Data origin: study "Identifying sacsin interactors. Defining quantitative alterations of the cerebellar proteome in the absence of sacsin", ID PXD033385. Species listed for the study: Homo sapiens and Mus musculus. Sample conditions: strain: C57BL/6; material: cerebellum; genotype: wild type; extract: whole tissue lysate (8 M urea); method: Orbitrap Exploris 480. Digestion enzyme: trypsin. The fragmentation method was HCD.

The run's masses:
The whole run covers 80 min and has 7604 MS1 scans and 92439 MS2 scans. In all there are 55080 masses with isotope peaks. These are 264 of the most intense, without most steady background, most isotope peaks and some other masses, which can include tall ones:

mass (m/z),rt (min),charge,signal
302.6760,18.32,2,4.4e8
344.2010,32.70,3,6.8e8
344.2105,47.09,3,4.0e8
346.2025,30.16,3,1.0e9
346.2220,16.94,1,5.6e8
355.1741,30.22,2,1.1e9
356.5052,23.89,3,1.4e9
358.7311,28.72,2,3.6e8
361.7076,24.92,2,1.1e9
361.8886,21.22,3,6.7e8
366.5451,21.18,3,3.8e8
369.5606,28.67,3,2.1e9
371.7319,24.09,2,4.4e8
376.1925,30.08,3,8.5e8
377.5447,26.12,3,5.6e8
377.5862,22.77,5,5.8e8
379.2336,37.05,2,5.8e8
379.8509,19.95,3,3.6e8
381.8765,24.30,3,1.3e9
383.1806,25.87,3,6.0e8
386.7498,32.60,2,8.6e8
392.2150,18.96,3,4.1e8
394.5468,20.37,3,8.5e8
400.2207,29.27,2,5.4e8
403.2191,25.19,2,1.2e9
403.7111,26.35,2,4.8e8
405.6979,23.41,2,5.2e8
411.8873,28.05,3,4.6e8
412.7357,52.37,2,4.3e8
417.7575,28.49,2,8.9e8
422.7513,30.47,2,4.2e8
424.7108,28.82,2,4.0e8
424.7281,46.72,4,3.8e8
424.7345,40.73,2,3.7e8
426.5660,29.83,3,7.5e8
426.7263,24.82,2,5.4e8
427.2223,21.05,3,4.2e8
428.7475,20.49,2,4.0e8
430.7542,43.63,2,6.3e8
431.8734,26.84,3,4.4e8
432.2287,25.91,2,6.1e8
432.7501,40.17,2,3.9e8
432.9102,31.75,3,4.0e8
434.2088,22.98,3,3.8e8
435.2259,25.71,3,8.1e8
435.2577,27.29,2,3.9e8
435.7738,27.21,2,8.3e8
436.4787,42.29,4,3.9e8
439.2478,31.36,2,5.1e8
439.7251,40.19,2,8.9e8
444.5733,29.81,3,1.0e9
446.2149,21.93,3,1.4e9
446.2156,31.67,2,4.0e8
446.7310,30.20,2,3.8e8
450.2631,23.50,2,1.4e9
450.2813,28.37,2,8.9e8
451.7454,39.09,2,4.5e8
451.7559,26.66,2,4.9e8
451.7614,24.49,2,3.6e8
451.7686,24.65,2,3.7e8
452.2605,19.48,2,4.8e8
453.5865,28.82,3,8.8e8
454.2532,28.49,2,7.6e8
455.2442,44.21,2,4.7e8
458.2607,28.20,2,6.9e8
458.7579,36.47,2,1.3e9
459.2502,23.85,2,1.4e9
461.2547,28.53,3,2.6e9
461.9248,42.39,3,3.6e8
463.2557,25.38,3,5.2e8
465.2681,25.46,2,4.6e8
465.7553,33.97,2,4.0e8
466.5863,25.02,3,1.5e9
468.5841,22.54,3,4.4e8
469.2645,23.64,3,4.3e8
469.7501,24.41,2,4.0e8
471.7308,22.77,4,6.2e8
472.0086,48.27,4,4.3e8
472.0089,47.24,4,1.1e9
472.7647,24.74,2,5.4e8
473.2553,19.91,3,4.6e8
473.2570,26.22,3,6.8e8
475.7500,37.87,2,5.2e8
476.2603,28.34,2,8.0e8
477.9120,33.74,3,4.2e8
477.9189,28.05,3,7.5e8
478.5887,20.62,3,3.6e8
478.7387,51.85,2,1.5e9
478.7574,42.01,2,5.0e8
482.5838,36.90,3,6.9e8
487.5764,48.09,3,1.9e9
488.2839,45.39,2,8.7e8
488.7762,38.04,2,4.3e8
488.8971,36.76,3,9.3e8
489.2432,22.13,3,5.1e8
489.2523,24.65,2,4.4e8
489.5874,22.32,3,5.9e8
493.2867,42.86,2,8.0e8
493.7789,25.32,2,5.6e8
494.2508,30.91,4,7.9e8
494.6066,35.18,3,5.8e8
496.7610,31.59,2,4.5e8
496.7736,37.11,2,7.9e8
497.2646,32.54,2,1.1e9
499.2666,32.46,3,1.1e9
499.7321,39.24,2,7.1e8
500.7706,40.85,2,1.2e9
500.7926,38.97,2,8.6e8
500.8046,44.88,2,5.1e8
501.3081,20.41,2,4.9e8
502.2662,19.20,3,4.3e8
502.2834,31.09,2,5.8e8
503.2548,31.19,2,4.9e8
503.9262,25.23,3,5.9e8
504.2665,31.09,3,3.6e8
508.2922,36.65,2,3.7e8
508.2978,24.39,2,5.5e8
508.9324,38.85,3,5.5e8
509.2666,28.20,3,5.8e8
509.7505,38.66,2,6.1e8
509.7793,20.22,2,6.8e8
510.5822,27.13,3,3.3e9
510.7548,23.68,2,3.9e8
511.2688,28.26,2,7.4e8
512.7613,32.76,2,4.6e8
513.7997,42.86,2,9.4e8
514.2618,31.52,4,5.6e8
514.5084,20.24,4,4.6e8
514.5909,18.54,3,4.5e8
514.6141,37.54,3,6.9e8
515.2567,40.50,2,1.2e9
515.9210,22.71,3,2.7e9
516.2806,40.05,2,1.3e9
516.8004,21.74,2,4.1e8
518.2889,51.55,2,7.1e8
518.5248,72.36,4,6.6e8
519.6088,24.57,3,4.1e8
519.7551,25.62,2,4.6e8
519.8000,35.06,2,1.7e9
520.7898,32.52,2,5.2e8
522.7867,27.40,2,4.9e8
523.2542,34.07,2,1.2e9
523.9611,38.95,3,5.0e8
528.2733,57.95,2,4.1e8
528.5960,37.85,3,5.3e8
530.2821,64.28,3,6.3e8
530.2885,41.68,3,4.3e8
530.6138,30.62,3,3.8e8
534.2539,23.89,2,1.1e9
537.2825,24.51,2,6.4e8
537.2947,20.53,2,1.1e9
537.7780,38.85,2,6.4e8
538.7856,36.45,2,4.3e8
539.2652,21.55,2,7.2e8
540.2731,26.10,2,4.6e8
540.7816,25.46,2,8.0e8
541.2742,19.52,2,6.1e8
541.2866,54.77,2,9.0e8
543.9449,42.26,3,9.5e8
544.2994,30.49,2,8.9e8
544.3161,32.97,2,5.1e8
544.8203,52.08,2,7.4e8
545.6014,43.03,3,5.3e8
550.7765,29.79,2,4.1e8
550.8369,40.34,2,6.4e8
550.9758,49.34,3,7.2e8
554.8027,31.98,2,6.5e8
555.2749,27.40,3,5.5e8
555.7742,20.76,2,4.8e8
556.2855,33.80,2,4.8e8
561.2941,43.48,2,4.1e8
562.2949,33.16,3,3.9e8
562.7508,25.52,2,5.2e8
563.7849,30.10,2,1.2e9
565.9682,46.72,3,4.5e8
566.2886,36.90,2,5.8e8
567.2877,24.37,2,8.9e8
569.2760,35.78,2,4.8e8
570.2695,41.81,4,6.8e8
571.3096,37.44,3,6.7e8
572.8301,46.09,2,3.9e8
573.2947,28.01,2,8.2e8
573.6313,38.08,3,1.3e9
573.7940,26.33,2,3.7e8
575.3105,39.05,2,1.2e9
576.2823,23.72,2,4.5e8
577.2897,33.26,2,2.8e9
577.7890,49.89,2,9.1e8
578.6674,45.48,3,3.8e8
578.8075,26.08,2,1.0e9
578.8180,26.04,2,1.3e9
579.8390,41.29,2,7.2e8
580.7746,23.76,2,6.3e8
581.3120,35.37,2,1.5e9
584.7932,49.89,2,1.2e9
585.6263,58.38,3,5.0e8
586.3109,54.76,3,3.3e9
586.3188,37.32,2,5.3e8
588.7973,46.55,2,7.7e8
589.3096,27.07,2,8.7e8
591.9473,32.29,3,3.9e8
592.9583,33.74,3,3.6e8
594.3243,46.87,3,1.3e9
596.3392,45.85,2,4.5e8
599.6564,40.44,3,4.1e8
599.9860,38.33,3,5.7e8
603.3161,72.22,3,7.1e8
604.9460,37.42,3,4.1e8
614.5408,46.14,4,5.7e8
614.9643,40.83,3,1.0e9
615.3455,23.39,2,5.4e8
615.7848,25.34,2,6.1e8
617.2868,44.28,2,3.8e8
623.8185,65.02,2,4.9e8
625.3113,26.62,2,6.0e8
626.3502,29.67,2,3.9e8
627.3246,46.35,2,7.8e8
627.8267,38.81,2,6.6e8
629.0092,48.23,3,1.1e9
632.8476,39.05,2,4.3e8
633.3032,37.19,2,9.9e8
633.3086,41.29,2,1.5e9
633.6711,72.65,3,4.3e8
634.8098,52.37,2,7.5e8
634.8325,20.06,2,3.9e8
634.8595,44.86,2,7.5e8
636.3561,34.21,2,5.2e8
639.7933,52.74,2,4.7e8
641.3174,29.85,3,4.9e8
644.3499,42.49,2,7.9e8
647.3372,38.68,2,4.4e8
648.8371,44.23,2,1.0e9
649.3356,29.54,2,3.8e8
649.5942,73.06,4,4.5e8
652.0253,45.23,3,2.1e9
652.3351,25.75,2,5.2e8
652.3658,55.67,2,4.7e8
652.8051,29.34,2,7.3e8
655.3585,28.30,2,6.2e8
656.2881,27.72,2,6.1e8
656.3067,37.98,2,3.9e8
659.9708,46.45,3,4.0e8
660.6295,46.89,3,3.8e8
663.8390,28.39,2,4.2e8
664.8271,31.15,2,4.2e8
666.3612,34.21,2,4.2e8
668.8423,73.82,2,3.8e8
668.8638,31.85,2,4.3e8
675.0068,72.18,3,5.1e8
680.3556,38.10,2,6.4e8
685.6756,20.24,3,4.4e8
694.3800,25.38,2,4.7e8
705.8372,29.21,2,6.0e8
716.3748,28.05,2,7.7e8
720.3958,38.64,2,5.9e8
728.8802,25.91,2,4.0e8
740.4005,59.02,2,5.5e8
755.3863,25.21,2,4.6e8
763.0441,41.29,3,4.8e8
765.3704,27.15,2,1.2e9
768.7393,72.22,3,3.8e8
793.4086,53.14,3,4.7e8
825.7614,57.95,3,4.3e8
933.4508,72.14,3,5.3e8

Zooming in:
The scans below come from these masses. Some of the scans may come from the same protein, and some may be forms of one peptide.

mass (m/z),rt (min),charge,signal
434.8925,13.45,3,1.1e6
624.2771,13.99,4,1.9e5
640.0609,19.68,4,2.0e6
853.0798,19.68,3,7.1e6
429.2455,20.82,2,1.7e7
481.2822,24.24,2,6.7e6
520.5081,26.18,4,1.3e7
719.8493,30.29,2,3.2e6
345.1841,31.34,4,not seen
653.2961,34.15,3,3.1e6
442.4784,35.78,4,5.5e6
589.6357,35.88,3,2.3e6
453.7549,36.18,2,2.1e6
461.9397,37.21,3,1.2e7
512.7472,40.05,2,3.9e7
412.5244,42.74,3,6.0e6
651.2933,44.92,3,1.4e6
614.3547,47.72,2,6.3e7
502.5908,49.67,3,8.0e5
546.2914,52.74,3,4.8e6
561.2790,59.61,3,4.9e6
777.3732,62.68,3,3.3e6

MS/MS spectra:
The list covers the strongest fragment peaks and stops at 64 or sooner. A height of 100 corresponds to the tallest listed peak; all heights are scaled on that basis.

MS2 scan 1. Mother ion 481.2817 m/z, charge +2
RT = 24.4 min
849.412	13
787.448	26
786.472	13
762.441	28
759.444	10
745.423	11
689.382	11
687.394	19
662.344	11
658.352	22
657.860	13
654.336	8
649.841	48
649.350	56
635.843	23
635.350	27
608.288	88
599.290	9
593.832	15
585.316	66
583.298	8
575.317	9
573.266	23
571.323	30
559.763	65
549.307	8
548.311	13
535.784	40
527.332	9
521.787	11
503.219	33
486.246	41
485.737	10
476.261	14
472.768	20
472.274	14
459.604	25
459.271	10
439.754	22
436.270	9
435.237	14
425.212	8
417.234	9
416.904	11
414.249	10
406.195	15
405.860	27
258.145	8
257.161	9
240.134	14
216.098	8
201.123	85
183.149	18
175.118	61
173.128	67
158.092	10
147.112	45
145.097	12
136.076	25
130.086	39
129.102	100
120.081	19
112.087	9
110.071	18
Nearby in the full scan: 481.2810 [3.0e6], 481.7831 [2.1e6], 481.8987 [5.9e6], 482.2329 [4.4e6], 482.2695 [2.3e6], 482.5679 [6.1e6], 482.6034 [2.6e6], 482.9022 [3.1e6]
Fragment assignments: y1 = 175.118, y3 = 435.237, b3 = 258.145, b4 = 414.249, b5 = 527.332, b7 = 787.448, y1-NH3 = 158.092, y5-NH3 = 687.394, y6-NH3 = 786.472, b3-H2O = 240.134, parent-H2O++ = 472.274, parent-NH3++ = 472.768, imm R-NH3 = 112.087, imm Y = 136.076
Peptide candidates: {"GTVRLPYR": 0.85}

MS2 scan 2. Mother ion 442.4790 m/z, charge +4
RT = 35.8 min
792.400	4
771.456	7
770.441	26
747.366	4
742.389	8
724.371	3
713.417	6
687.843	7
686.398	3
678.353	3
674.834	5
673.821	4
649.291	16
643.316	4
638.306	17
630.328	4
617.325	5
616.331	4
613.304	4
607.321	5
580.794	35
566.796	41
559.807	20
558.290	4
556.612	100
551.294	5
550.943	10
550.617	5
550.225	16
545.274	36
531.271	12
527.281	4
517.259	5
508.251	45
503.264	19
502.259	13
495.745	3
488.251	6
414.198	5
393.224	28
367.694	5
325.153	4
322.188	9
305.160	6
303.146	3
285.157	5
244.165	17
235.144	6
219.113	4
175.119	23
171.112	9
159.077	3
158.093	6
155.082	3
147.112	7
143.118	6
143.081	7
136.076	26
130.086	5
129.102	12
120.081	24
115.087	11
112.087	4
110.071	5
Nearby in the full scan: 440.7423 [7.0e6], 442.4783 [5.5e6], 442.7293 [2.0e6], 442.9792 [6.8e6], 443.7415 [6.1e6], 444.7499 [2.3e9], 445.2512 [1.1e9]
Fragment assignments: y1 = 175.119, y2 = 322.188, y3 = 393.224, y4 = 508.251, y5 = 607.321, y6 = 678.353, y7 = 792.400, y9++ = 503.264, y10++ = 559.807, y11++ = 617.325, y12++ = 674.834, y13+++ = 502.259, y14+++ = 556.612, b5 = 649.291, b5++ = 325.153, b8++ = 488.251, b9++ = 545.274, b10++ = 580.794, b11++ = 630.328, b12++ = 687.843, y1-NH3 = 158.093, y2-NH3 = 305.160, y10-NH3++ = 551.294, a2 = 235.144, internal-IG-CO = 143.118, internal-IG = 171.112, internal-AF = 219.113, internal-NAV = 285.157, internal-YRDD = 550.225, imm R-NH3 = 112.087, imm F = 120.081, imm Y = 136.076
Peptide candidates: {"VYRDDIGRNAVDAFR": 0.99}

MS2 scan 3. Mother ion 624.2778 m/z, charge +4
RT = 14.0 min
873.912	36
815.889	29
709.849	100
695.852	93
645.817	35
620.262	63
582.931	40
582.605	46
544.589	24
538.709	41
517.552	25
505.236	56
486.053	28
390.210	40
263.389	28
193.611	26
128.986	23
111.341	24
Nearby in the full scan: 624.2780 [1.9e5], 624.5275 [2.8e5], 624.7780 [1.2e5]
Fragment assignments: y4 = 390.210, y5 = 505.236, y6 = 620.262, y10++ = 538.709, b13++ = 645.817, b15++ = 709.849, b17++ = 815.889, b18+++ = 582.605
Peptide candidates: {"HAADAARRPGATDGAPDDEDDGASR": 0.90}

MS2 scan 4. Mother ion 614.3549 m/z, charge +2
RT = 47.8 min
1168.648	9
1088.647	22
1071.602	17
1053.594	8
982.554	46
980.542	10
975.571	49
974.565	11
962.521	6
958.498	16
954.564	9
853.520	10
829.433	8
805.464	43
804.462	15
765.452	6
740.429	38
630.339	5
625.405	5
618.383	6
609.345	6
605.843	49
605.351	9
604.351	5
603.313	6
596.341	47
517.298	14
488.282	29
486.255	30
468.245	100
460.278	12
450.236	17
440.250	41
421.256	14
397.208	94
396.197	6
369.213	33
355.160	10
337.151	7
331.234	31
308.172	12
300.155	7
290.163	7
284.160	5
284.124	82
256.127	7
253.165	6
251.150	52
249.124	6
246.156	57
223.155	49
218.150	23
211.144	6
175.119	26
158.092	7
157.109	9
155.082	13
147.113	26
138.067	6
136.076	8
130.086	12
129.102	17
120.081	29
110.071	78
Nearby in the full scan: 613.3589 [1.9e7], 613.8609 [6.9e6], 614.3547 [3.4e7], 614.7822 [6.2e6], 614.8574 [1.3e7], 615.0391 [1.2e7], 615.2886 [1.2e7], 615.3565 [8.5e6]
Fragment assignments: y1 = 175.119, y2 = 246.156, y4 = 488.282, y5 = 603.313, y9 = 1071.602, b5 = 625.405, b6 = 740.429, b7 = 853.520, b8 = 982.554, b9 = 1053.594, y1-H2O = 157.109, y1-NH3 = 158.092, b2-NH3 = 253.165, a8 = 954.564, parent-H2O++ = 605.351, parent-NH3++ = 605.843
Peptide candidates: {"RLLIEDLEAR": 0.99}
Probably co-isolated: HLGLPVFNTVK/2 at m/z 612.86, with y1 = 147.113, b2 = 251.150, b3 = 308.172, b4 = 421.256, y7 = 804.462, y9 = 974.565

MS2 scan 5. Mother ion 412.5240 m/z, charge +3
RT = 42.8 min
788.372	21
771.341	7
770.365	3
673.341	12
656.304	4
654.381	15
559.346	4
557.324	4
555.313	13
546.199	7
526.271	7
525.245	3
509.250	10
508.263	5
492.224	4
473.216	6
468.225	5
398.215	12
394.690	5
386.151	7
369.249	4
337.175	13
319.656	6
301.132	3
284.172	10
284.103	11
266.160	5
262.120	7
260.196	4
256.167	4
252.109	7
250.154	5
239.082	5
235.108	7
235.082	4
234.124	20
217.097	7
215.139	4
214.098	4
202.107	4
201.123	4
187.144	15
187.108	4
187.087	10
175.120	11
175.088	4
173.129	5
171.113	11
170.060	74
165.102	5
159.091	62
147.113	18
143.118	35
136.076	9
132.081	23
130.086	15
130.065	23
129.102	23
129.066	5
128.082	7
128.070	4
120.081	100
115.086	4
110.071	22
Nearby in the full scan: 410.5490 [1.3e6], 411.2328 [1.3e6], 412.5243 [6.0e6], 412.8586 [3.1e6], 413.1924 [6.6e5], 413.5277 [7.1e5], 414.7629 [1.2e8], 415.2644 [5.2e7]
Fragment assignments: y1 = 147.113, y2 = 284.172, y3 = 398.215, y4 = 526.271, y5 = 673.341, y5++ = 337.175, y6 = 788.372, y6++ = 394.690, y7++ = 468.225, y8++ = 525.245, b2 = 301.132, y1-H2O = 129.102, y1-NH3 = 130.086, y2-H2O = 266.160, y4-H2O = 508.263, y4-NH3 = 509.250, y5-NH3 = 656.304, y6-H2O = 770.365, y6-NH3 = 771.341, b2-NH3 = 284.103, b4-NH3 = 546.199, internal-NF-CO = 234.124, internal-NH = 252.109, internal-NF = 262.120, imm H = 110.071, imm F = 120.081, imm W = 159.091
Peptide candidates: {"WNFDFQNHK": 0.99}

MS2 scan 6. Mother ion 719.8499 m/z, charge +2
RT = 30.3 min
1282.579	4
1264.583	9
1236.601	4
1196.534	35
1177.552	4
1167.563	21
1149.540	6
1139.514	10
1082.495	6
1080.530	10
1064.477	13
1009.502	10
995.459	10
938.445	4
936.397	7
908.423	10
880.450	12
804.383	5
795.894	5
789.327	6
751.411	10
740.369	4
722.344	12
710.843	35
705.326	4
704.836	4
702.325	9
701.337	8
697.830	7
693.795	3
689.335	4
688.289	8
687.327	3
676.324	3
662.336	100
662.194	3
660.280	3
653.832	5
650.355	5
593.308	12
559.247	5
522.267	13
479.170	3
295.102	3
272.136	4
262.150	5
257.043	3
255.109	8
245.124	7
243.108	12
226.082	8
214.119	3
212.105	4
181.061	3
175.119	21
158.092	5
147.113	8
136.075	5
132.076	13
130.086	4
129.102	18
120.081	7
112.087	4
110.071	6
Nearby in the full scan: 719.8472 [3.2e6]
Fragment assignments: y1 = 175.119, y2 = 262.150, y5 = 650.355, y6 = 751.411, y7 = 880.450, y8 = 1009.502, y9 = 1080.530, y10 = 1167.563, y11++ = 662.336, b2 = 272.136, b5 = 559.247, b6 = 688.289, b7 = 789.327, b8 = 936.397, b9 = 1064.477, b10 = 1177.552, b11 = 1264.583, y1-NH3 = 158.092, y2-NH3 = 245.124, y10-H2O = 1149.540, y11-NH3++ = 653.832, b2-NH3 = 255.109, parent-H2O++ = 710.843, imm R-NH3 = 112.087, imm F = 120.081
Peptide candidates: {"DRSAEETFQLSR": 0.99}

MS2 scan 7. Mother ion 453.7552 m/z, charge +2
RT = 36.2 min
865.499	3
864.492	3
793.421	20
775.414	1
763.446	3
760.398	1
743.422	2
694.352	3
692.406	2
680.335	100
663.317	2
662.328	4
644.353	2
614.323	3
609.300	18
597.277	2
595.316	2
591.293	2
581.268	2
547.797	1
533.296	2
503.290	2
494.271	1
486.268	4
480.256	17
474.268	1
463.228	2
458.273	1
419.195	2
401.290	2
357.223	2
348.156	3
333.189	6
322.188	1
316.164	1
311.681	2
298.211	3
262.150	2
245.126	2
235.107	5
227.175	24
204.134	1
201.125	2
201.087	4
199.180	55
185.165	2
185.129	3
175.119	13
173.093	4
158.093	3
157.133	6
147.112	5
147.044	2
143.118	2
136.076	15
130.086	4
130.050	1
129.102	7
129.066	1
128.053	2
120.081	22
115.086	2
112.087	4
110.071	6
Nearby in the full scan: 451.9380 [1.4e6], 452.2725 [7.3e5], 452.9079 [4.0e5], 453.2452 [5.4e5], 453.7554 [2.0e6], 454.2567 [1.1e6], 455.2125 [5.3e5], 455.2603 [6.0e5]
Fragment assignments: y1 = 175.119, y2 = 262.150, y3 = 333.189, y4 = 480.256, y5 = 609.300, y6 = 680.335, y7 = 793.421, b2 = 227.175, b3 = 298.211, y1-NH3 = 158.093, y2-NH3 = 245.126, y3-NH3 = 316.164, y4-NH3 = 463.228, y5-H2O = 591.293, y6-H2O = 662.328, y7-H2O = 775.414, a2 = 199.180, internal-LA-CO = 157.133, internal-AE-CO = 173.093, internal-LA = 185.129, internal-AE = 201.087, internal-AEF = 348.156, internal-AEFA = 419.195, imm R-NH3 = 112.087, imm F = 120.081
Peptide candidates: {"LLAEFASR": 0.99}

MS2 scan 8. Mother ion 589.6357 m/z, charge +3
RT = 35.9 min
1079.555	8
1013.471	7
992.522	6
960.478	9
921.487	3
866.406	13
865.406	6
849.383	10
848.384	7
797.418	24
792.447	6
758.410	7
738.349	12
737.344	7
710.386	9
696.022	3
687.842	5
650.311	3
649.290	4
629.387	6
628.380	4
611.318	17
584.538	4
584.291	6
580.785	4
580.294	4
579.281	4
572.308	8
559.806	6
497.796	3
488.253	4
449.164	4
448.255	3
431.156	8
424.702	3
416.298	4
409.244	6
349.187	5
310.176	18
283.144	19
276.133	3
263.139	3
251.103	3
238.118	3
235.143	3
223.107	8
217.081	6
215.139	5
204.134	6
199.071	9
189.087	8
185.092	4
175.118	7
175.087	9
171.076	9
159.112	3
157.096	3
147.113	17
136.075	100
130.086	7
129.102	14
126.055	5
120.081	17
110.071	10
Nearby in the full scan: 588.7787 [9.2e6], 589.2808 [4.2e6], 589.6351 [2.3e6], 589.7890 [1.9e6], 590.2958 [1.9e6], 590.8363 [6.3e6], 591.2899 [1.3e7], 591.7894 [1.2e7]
Same neutral mass as scan 2, in a different charge state and at about the same time. Recurring here: scan 2's b5, b8++, b10++, b12++, y1 and y10++.
Fragment assignments: y1 = 175.118, y10++ = 559.806, b2 = 263.139, b5 = 649.290, b8++ = 488.253, b10++ = 580.785, b12++ = 687.842, a2 = 235.143, imm F = 120.081, imm Y = 136.075
Peptide candidates: {"VYRDDIGRNAVDAFR": 0.90}

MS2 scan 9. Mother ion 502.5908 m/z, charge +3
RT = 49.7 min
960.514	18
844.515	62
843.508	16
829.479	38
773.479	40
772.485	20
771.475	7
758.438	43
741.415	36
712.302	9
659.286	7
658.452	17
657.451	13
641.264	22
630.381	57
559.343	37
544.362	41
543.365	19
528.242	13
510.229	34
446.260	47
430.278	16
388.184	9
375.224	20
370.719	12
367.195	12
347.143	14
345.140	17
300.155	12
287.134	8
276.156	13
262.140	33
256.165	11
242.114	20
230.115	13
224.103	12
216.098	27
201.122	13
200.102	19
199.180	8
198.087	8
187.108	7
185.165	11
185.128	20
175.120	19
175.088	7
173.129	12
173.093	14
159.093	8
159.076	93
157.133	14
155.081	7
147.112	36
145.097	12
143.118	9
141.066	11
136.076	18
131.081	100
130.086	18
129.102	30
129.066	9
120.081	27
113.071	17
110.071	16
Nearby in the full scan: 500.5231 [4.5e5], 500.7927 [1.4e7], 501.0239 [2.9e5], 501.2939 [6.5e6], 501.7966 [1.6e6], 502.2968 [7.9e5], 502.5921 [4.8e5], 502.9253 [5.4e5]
Fragment assignments: y1 = 147.112, y2 = 262.140, y3 = 375.224, y4 = 446.260, y5 = 559.343, y6 = 630.381, y7 = 758.438, y8 = 829.479, y9 = 960.514, b2 = 159.076, y1-H2O = 129.102, y1-NH3 = 130.086, y7-NH3 = 741.415, y7-H2O++ = 370.719, b2-H2O = 141.066, b3-H2O = 242.114, b6-H2O = 528.242, b7-H2O = 659.286, a2 = 131.081, internal-TA-CO = 145.097, internal-TA-H2O = 155.081, internal-AL-CO = 157.133, internal-TA = 173.093, internal-AL = 185.128, internal-SQ-H2O = 198.087, internal-AQ = 200.102, internal-SQ = 216.098, internal-ALA = 256.165, internal-ASQ = 287.134, internal-ALD = 300.155, internal-TASQ = 388.184
Peptide candidates: {"GTTASQMAQALALDK": 0.99}

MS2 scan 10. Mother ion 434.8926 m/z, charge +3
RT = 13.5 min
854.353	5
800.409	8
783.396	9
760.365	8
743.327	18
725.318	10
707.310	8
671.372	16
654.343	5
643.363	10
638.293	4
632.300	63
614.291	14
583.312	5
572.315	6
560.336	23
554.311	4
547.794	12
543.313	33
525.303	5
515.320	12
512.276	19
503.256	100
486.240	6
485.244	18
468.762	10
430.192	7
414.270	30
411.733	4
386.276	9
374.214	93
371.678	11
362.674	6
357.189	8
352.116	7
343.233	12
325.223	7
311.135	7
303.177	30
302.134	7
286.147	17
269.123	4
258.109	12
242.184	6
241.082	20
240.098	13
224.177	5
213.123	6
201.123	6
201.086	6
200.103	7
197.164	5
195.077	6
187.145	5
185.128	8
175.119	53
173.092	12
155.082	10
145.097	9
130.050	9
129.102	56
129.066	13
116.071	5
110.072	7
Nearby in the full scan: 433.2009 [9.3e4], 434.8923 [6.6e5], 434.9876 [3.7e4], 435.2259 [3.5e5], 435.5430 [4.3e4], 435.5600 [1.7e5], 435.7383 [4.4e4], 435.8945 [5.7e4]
Fragment assignments: y1 = 175.119, y2 = 303.177, y3 = 374.214, y4 = 503.256, y5 = 632.300, y6 = 760.365, b2 = 242.184, b3 = 343.233, b4 = 414.270, b5 = 543.313, b6 = 671.372, b7 = 800.409, y2-NH3 = 286.147, y3-NH3 = 357.189, y4-H2O = 485.244, y5-H2O = 614.291, y6-NH3 = 743.327, y6-H2O++ = 371.678, b2-H2O = 224.177, b3-H2O = 325.223, b5-H2O = 525.303, b6-NH3 = 654.343, a4 = 386.276, a5 = 515.320, internal-TA-CO = 145.097, internal-TA-H2O = 155.082, internal-TA = 173.092, internal-AQ = 200.103, internal-AE = 201.086, internal-EQ-H2O = 240.098, internal-EQ = 258.109, internal-TAE = 302.134, internal-TAEQ = 430.192
Peptide candidates: {"KITAEQEEAQR": 0.99}

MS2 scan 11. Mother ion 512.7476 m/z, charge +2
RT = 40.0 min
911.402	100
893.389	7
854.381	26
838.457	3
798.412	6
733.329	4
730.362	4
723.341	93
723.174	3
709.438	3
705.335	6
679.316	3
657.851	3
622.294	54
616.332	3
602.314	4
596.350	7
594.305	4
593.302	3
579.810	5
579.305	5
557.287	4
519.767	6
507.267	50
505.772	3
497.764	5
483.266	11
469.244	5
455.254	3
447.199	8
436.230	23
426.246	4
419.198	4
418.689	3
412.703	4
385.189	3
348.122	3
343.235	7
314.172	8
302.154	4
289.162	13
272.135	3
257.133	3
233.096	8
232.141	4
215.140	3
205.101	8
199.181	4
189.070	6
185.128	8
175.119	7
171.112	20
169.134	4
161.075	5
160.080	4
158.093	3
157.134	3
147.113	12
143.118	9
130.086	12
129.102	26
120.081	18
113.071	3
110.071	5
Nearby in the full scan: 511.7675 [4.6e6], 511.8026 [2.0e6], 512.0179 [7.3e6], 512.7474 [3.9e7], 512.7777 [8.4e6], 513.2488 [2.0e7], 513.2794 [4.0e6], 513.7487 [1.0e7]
Fragment assignments: y1 = 175.119, y2 = 232.141, y3 = 289.162, y4 = 436.230, y5 = 507.267, y6 = 622.294, y7 = 723.341, y8 = 854.381, y9 = 911.402, b2 = 171.112, b3 = 302.154, y1-NH3 = 158.093, y3-NH3 = 272.135, y7-H2O = 705.335, y8-H2O++ = 418.689, y9-H2O = 893.389, y9-H2O++ = 447.199, b4-H2O = 385.189, a2 = 143.118, internal-GM-CO = 161.075, internal-GM = 189.070, internal-MT-CO = 205.101, internal-MT = 233.096, internal-MTD = 348.122, imm F = 120.081
Peptide candidates: {"LGMTDAFGGR": 0.99}

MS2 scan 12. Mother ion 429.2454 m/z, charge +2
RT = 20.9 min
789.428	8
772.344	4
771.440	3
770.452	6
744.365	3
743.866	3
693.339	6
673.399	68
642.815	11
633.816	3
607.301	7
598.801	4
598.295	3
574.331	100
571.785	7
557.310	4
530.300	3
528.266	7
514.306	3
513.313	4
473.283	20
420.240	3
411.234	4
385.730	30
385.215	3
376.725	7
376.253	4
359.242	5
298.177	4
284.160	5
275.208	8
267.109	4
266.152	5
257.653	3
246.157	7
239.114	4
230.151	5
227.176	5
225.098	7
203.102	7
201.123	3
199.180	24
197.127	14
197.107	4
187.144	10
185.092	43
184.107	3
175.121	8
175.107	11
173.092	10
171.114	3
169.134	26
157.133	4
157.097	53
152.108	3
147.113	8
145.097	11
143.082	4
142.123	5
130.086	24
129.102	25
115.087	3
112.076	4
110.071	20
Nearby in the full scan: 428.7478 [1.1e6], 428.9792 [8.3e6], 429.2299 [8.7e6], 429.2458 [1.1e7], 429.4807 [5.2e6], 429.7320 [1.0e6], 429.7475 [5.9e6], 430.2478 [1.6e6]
Fragment assignments: y1 = 175.121, y2 = 246.157, y3 = 359.242, y4 = 473.283, y5 = 574.331, y6 = 673.399, y7 = 770.452, y7++ = 385.730, b2 = 185.092, b3 = 284.160, y5-NH3 = 557.310, y7-H2O++ = 376.725, b3-H2O = 266.152, a2 = 157.097, parent-H2O++ = 420.240, internal-PV-CO = 169.134, internal-PV = 197.127, internal-VT = 201.123, internal-PVT = 298.177
Peptide candidates: {"SPVTNIAR": 0.99}

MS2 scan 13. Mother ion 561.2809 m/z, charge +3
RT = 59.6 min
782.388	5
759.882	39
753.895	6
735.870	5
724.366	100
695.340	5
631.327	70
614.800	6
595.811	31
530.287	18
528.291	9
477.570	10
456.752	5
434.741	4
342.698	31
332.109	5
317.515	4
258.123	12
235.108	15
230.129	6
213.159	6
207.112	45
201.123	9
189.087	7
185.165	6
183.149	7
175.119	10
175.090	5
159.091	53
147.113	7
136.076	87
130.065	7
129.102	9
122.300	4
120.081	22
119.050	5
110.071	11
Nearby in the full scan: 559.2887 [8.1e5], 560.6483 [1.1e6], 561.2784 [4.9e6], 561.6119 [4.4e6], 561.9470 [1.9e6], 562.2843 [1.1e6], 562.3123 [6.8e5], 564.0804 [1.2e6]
Fragment assignments: y1 = 175.119, y4 = 528.291, y5++ = 342.698, y7++ = 456.752, y8++ = 530.287, y9++ = 595.811, y10++ = 631.327, y11++ = 724.366, y12++ = 759.882, b2 = 235.108, y6-NH3 = 782.388, a2 = 207.112, internal-AW-CO = 230.129, internal-AW = 258.123, imm F = 120.081, imm Y = 136.076, imm W = 159.091
Peptide candidates: {"YAWAMFLDRPQQR": 0.99}

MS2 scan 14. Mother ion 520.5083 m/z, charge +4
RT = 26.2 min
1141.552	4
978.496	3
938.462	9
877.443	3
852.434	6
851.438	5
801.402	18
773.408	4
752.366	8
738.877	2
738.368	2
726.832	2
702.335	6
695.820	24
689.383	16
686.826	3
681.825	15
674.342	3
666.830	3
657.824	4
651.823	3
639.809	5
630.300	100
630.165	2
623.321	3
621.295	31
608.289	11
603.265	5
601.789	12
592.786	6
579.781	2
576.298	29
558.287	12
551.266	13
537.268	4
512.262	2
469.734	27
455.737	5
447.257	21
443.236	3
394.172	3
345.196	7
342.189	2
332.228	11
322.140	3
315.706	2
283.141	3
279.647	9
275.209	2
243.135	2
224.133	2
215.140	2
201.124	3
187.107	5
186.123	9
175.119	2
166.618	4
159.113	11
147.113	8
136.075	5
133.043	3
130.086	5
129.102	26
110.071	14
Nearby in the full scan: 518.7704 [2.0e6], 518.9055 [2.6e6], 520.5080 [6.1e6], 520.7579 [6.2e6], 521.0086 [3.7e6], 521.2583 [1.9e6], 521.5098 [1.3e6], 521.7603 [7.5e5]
Fragment assignments: y1 = 147.113, y2 = 275.209, y3 = 332.228, y3++ = 166.618, y4 = 447.257, y4++ = 224.133, y5 = 576.298, y6 = 689.383, y6++ = 345.196, y8 = 877.443, y9 = 978.496, y10 = 1141.552, y11++ = 639.809, y13++ = 738.877, b3 = 342.189, b4 = 443.236, b5 = 603.265, b6 = 702.335, b7 = 801.402, b8 = 938.462, b8++ = 469.734, b9++ = 551.266, b10++ = 601.789, b11++ = 630.300, b12++ = 695.820, b13++ = 752.366, y1-H2O = 129.102, y1-NH3 = 130.086, y5-H2O = 558.287, y5-H2O++ = 279.647, b10-H2O++ = 592.786, b11-H2O++ = 621.295, a6 = 674.342, a7 = 773.408, internal-GK = 186.123, internal-LE-CO = 215.140, internal-LE = 243.135, internal-YTG = 322.140, imm H = 110.071, imm C(cam) = 133.043, imm Y = 136.075
Peptide candidates: {"RGQTC[Carbamidomethyl]VVHYTGMLEDGKK": 0.99}

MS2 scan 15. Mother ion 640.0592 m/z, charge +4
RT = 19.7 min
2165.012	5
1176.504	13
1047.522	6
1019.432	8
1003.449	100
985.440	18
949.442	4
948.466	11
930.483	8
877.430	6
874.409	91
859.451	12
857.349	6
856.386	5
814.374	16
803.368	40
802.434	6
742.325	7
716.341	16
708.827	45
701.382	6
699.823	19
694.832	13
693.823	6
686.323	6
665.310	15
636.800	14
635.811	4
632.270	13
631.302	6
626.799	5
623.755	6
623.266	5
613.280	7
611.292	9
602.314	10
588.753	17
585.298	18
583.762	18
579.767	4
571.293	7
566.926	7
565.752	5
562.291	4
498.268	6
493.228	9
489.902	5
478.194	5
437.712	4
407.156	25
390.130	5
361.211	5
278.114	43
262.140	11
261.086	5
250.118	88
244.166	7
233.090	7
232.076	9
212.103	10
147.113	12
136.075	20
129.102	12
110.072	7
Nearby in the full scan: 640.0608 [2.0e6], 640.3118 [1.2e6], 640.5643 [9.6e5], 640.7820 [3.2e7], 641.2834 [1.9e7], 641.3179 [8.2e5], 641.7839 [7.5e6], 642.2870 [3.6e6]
Fragment assignments: y1 = 147.113, y2 = 244.166, y5 = 602.314, y6 = 701.382, y7 = 802.434, y8 = 859.451, y9 = 930.483, y11++ = 571.293, b11++ = 636.800, b12++ = 665.310, b13++ = 708.827, b15++ = 814.374, b16+++ = 566.926, y1-H2O = 129.102, y11-H2O++ = 562.291, b13-H2O++ = 699.823
Peptide candidates: {"RANRTEENVSDGSPNAGTVEQTPK": 0.90}

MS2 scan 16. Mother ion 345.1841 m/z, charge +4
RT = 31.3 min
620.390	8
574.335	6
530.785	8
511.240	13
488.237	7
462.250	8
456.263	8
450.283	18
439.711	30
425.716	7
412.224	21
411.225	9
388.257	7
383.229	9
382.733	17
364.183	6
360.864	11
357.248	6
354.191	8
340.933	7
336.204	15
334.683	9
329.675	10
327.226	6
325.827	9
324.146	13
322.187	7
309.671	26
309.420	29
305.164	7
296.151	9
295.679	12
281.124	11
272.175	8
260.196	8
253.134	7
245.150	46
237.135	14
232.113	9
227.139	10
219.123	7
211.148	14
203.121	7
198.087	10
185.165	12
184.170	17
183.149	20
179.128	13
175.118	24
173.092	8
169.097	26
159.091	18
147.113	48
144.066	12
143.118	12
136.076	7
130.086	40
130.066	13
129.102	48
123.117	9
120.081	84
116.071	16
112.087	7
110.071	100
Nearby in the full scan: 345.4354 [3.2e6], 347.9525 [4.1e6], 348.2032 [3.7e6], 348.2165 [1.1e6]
Fragment assignments: y1 = 147.113, y2 = 260.196, y3 = 357.248, y3++ = 179.128, y6++ = 382.733, y7++ = 456.263, y9+++ = 412.224, y9++++ = 309.420, b1 = 144.066, b2 = 281.124, b7++ = 511.240, y1-H2O = 129.102, y1-NH3 = 130.086, a1 = 116.071, internal-HW-CO = 296.151, internal-HW = 324.146, imm H = 110.071, imm R-NH3 = 112.087, imm F = 120.081, imm W = 159.091, y9++++ 13C = 309.671
Peptide candidates: {"[Acetyl]-THWFHRNPLK": 0.99}

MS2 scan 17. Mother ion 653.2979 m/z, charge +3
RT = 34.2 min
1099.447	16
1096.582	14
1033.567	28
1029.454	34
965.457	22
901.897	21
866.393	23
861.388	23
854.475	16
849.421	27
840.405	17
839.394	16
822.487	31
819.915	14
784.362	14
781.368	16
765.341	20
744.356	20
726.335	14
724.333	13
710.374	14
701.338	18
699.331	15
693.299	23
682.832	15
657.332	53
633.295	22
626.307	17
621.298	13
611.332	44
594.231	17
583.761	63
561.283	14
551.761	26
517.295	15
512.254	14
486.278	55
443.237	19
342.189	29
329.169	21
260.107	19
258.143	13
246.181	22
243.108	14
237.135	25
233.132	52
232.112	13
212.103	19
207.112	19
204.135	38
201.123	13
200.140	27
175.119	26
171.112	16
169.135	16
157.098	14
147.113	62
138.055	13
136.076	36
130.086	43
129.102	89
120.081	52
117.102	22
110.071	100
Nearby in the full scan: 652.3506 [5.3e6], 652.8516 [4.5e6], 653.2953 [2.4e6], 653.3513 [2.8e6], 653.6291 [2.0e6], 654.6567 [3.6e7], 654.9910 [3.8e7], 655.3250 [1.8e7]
Against scan 14, this peptide measures about 121.13 Da lighter. The peaks in common include that scan's b3, b4 and y1.
Fragment assignments: y1 = 147.113, y2 = 204.135, y5 = 561.283, y7 = 765.341, y8 = 866.393, y9 = 1029.454, y10++ = 583.761, y11++ = 633.295, y12++ = 682.832, b3 = 342.189, b4 = 443.237, b5 = 594.231, b6 = 693.299, y1-H2O = 129.102, y1-NH3 = 130.086, y9-CH4SO = 965.457, y10-CH4SO++ = 551.761, imm H = 110.071, imm Y = 136.076
Peptide candidates: {"RGQTC[Trioxidation]VVHYTGM[Oxidation]LEDGK": 0.90}

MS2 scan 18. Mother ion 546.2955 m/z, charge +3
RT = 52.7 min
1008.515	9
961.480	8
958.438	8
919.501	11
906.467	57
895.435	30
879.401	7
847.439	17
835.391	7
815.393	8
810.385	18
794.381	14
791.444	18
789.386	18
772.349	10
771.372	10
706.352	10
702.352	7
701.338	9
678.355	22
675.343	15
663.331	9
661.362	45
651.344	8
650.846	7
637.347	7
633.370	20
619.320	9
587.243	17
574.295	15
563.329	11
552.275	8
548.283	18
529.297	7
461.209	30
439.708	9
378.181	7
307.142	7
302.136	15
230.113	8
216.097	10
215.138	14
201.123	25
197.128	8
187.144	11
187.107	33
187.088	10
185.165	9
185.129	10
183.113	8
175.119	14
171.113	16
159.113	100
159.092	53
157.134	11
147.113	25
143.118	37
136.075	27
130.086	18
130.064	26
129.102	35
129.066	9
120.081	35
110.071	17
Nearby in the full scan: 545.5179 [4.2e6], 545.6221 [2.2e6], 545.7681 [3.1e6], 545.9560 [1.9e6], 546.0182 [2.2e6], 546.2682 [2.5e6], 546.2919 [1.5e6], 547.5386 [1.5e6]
Fragment assignments: y1 = 147.113, y4 = 552.275, y6 = 794.381, y7 = 895.435, y8 = 1008.515, b2 = 187.107, b5 = 529.297, y1-H2O = 129.102, y1-NH3 = 130.086, y7-NH3++ = 439.708, a2 = 159.113, imm Y = 136.075
Peptide candidates: {"SVLTQVLTNQQNYK isolated at M+1": 0.99}

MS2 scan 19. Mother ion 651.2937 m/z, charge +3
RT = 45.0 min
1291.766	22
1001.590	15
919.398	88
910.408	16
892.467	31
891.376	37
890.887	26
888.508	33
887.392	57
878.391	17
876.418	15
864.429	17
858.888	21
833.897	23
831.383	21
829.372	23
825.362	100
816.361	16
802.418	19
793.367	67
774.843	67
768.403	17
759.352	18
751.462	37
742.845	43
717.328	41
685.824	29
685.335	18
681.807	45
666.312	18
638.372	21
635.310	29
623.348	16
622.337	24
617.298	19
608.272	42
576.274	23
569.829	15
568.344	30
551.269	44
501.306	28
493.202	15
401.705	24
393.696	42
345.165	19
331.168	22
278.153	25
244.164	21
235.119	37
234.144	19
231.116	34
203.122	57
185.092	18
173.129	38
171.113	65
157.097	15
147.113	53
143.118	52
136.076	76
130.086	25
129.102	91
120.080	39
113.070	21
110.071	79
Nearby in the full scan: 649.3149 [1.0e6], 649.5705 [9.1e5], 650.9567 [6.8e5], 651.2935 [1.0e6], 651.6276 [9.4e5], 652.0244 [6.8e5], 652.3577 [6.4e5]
Fragment assignments: y1 = 147.113, y2 = 234.144, y12++ = 608.272, y13++ = 681.807, y14++ = 717.328, y15++ = 774.843, y16++ = 825.362, y17++ = 890.887, y18++ = 919.398, b2 = 171.113, b8 = 793.367, y1-H2O = 129.102, y1-NH3 = 130.086, y12-CH4SO++ = 576.274, y15-CH4SO++ = 742.845, y16-H2O++ = 816.361, y17-CH4SO++ = 858.888, y18-CH4SO++ = 887.392, a2 = 143.118, imm F = 120.080
Peptide candidates: {"LGMTDAFGGRADFSGM[Oxidation]SSK isolated at M+1": 0.99}

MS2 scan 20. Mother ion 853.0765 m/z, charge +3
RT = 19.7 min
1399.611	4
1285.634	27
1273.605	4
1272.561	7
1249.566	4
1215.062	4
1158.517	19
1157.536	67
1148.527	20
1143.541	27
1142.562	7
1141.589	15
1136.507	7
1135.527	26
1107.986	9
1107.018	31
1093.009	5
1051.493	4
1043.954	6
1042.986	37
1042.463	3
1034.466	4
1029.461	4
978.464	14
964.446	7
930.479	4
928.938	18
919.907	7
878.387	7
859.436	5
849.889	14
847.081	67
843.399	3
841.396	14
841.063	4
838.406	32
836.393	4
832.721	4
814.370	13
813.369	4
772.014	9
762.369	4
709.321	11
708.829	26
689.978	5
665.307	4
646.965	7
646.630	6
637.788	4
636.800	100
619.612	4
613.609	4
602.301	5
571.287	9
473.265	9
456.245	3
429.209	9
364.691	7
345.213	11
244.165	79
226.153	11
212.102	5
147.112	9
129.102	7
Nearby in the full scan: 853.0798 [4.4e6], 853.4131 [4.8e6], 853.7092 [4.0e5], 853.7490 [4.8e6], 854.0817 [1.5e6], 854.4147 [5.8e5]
The same neutral mass as scan 15, in a different charge state and at about the same time. The peaks in common include that scan's b12++, b13++, b15++, y1, y2, y8, y9 and y11++.
Fragment assignments: y1 = 147.112, y2 = 244.165, y3 = 345.213, y4 = 473.265, y8 = 859.436, y9 = 930.479, y11 = 1141.589, y11++ = 571.287, y13 = 1285.634, b6++ = 364.691, b7++ = 429.209, b11++ = 636.800, b12++ = 665.307, b13++ = 708.829, b15++ = 814.370, b16++ = 849.889, b17++ = 878.387, b18++ = 928.938, b19++ = 978.464, b20++ = 1042.986, b21++ = 1107.018, b22++ = 1157.536, y1-H2O = 129.102, y2-H2O = 226.153, y4-NH3 = 456.245, b13-NH3 = 1399.611, b16-NH3++ = 841.396, b18-H2O++ = 919.907, b20-NH3++ = 1034.466, b22-H2O++ = 1148.527, parent-H2O+++ = 847.081, internal-PN = 212.102
Peptide candidates: {"RANRTEENVSDGSPNAGTVEQTPK": 0.99}

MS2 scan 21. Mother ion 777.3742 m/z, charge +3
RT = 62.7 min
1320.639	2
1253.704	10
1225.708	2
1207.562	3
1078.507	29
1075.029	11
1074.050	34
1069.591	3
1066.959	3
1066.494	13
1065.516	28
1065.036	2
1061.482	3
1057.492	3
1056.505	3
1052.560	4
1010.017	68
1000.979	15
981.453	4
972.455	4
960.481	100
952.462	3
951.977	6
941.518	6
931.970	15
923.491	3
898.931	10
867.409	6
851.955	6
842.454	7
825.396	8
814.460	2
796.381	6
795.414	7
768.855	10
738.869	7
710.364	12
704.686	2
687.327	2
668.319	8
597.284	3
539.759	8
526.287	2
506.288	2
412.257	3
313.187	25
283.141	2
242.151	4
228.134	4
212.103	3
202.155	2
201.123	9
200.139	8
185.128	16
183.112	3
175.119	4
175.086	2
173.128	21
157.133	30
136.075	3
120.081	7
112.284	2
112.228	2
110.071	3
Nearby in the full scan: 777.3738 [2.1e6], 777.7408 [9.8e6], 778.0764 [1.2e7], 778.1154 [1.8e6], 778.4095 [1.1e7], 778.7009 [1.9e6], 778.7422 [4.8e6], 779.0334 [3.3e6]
Fragment assignments: y1 = 175.119, y8 = 842.454, y13++ = 687.327, y14++ = 768.855, y15++ = 825.396, y16++ = 898.931, y17++ = 972.455, y18++ = 1000.979, y19++ = 1065.516, b2 = 201.123, b20++ = 1078.507, y19-H2O++ = 1056.505, b2-H2O = 183.112, a2 = 173.128, imm F = 120.081, imm Y = 136.075
Peptide candidates: {"SLEGFFIYEEEGSGVPGSNRR": 0.90}

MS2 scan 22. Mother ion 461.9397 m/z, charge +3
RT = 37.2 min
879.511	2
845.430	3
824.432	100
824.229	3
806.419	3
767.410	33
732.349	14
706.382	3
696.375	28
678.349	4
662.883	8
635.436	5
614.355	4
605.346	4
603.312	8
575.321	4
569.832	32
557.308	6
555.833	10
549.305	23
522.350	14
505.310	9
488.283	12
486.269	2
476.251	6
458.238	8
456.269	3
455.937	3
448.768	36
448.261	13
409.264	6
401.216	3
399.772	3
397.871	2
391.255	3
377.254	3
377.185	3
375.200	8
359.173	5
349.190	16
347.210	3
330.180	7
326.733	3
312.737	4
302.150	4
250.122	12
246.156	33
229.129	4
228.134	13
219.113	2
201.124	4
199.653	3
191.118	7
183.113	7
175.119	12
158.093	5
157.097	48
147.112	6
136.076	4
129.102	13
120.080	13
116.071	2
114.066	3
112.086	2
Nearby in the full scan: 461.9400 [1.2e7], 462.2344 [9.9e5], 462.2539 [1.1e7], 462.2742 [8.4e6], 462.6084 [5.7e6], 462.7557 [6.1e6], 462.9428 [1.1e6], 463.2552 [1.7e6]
Relative to scan 4, the neutral mass is about 156.10 Da heavier. Shared peaks include scan 4's y1, y2, y4 and y5.
Fragment assignments: y1 = 175.119, y2 = 246.156, y3 = 375.200, y4 = 488.283, y5 = 603.312, y6 = 732.349, y7 = 845.430, y10++ = 614.355, b5++ = 326.733, b6++ = 391.255, b7++ = 448.768, b8++ = 505.310, b9++ = 569.832, b10++ = 605.346, y1-NH3 = 158.093, y2-NH3 = 229.129, b3-NH3 = 409.264, b4-NH3 = 522.350, b5-NH3 = 635.436, b7-NH3 = 879.511, parent-H2O+++ = 455.937, parent-NH3+++ = 456.269, imm R-NH3 = 112.086
Peptide candidates: {"RRLLIEDLEAR": 0.99}

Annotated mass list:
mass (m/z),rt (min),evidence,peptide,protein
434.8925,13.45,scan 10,KITAEQEEAQR,Slc8a2
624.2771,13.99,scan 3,HAADAARRPGATDGAPDDEDDGASR,Slc8a2
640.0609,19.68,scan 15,RANRTEENVSDGSPNAGTVEQTPK,Cdkn1b
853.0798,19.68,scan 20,RANRTEENVSDGSPNAGTVEQTPK,Cdkn1b
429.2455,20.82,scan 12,SPVTNIAR,Ap2m1
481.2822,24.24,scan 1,GTVRLPYR,Slc8a2
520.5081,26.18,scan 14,RGQTC[Carbamidomethyl]VVHYTGMLEDGKK,Fkbp1a
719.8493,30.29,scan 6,DRSAEETFQLSR,Stxbp3
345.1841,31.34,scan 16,[Acetyl]-THWFHRNPLK,Brox
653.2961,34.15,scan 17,RGQTC[Trioxidation]VVHYTGM[Oxidation]LEDGK,Fkbp1a
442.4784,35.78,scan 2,VYRDDIGRNAVDAFR,Ap2m1
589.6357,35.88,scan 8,VYRDDIGRNAVDAFR,Ap2m1
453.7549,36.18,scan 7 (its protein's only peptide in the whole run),LLAEFASR,Ubr3 (rests on one peptide)
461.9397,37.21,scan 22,RRLLIEDLEAR,Ndufa13
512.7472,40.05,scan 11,LGMTDAFGGR,Serpinb6
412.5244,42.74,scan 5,WNFDFQNHK,Cdkn1b
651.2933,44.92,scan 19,LGMTDAFGGRADFSGM[Oxidation]SSK isolated at M+1,Serpinb6
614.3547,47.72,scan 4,RLLIEDLEAR,Ndufa13
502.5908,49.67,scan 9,GTTASQMAQALALDK,Serpinb6
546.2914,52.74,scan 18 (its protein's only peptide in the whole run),SVLTQVLTNQQNYK isolated at M+1,Ubr3 (rests on one peptide)
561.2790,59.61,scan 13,YAWAMFLDRPQQR,Dpp9
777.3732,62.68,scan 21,SLEGFFIYEEEGSGVPGSNRR,Rftn2

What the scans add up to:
- Scans 1, 3 and 10: 3 peptides of Sodium/calcium exchanger 2 (Slc8a2, Q8K596). These scans cover residues 371-395, 553-560 and 634-644 of its 921 residues.
- Scans 2, 8 and 12: 2 peptides of AP-2 complex subunit mu (Ap2m1, P84091). These scans cover residues 19-33 and 45-52 of its 435 residues.
- Scans 4 and 22: 2 peptides of NADH dehydrogenase [ubiquinone] 1 alpha subcomplex subunit 13 (Ndufa13, Q9ERS2). These scans cover residues 58-68 of its 144 residues.
- Scans 5, 15 and 20: 2 peptides of Cyclin-dependent kinase inhibitor 1B (Cdkn1b, P46414). These scans cover residues 60-68 and 166-189 of its 197 residues.
- Scans 7 and 18: 2 peptides of E3 ubiquitin-protein ligase UBR3 (Ubr3, Q5U430). These scans cover residues 264-277 and 1193-1200 of its 1889 residues.
- Scans 9, 11 and 19: 3 peptides of Serpin B6 (Serpinb6, Q60854). These scans cover residues 47-61 and 291-309 of its 378 residues.
- Scans 14 and 17: 2 peptides of Peptidyl-prolyl cis-trans isomerase FKBP1A (Fkbp1a, P26883). These scans cover residues 19-36 of its 108 residues.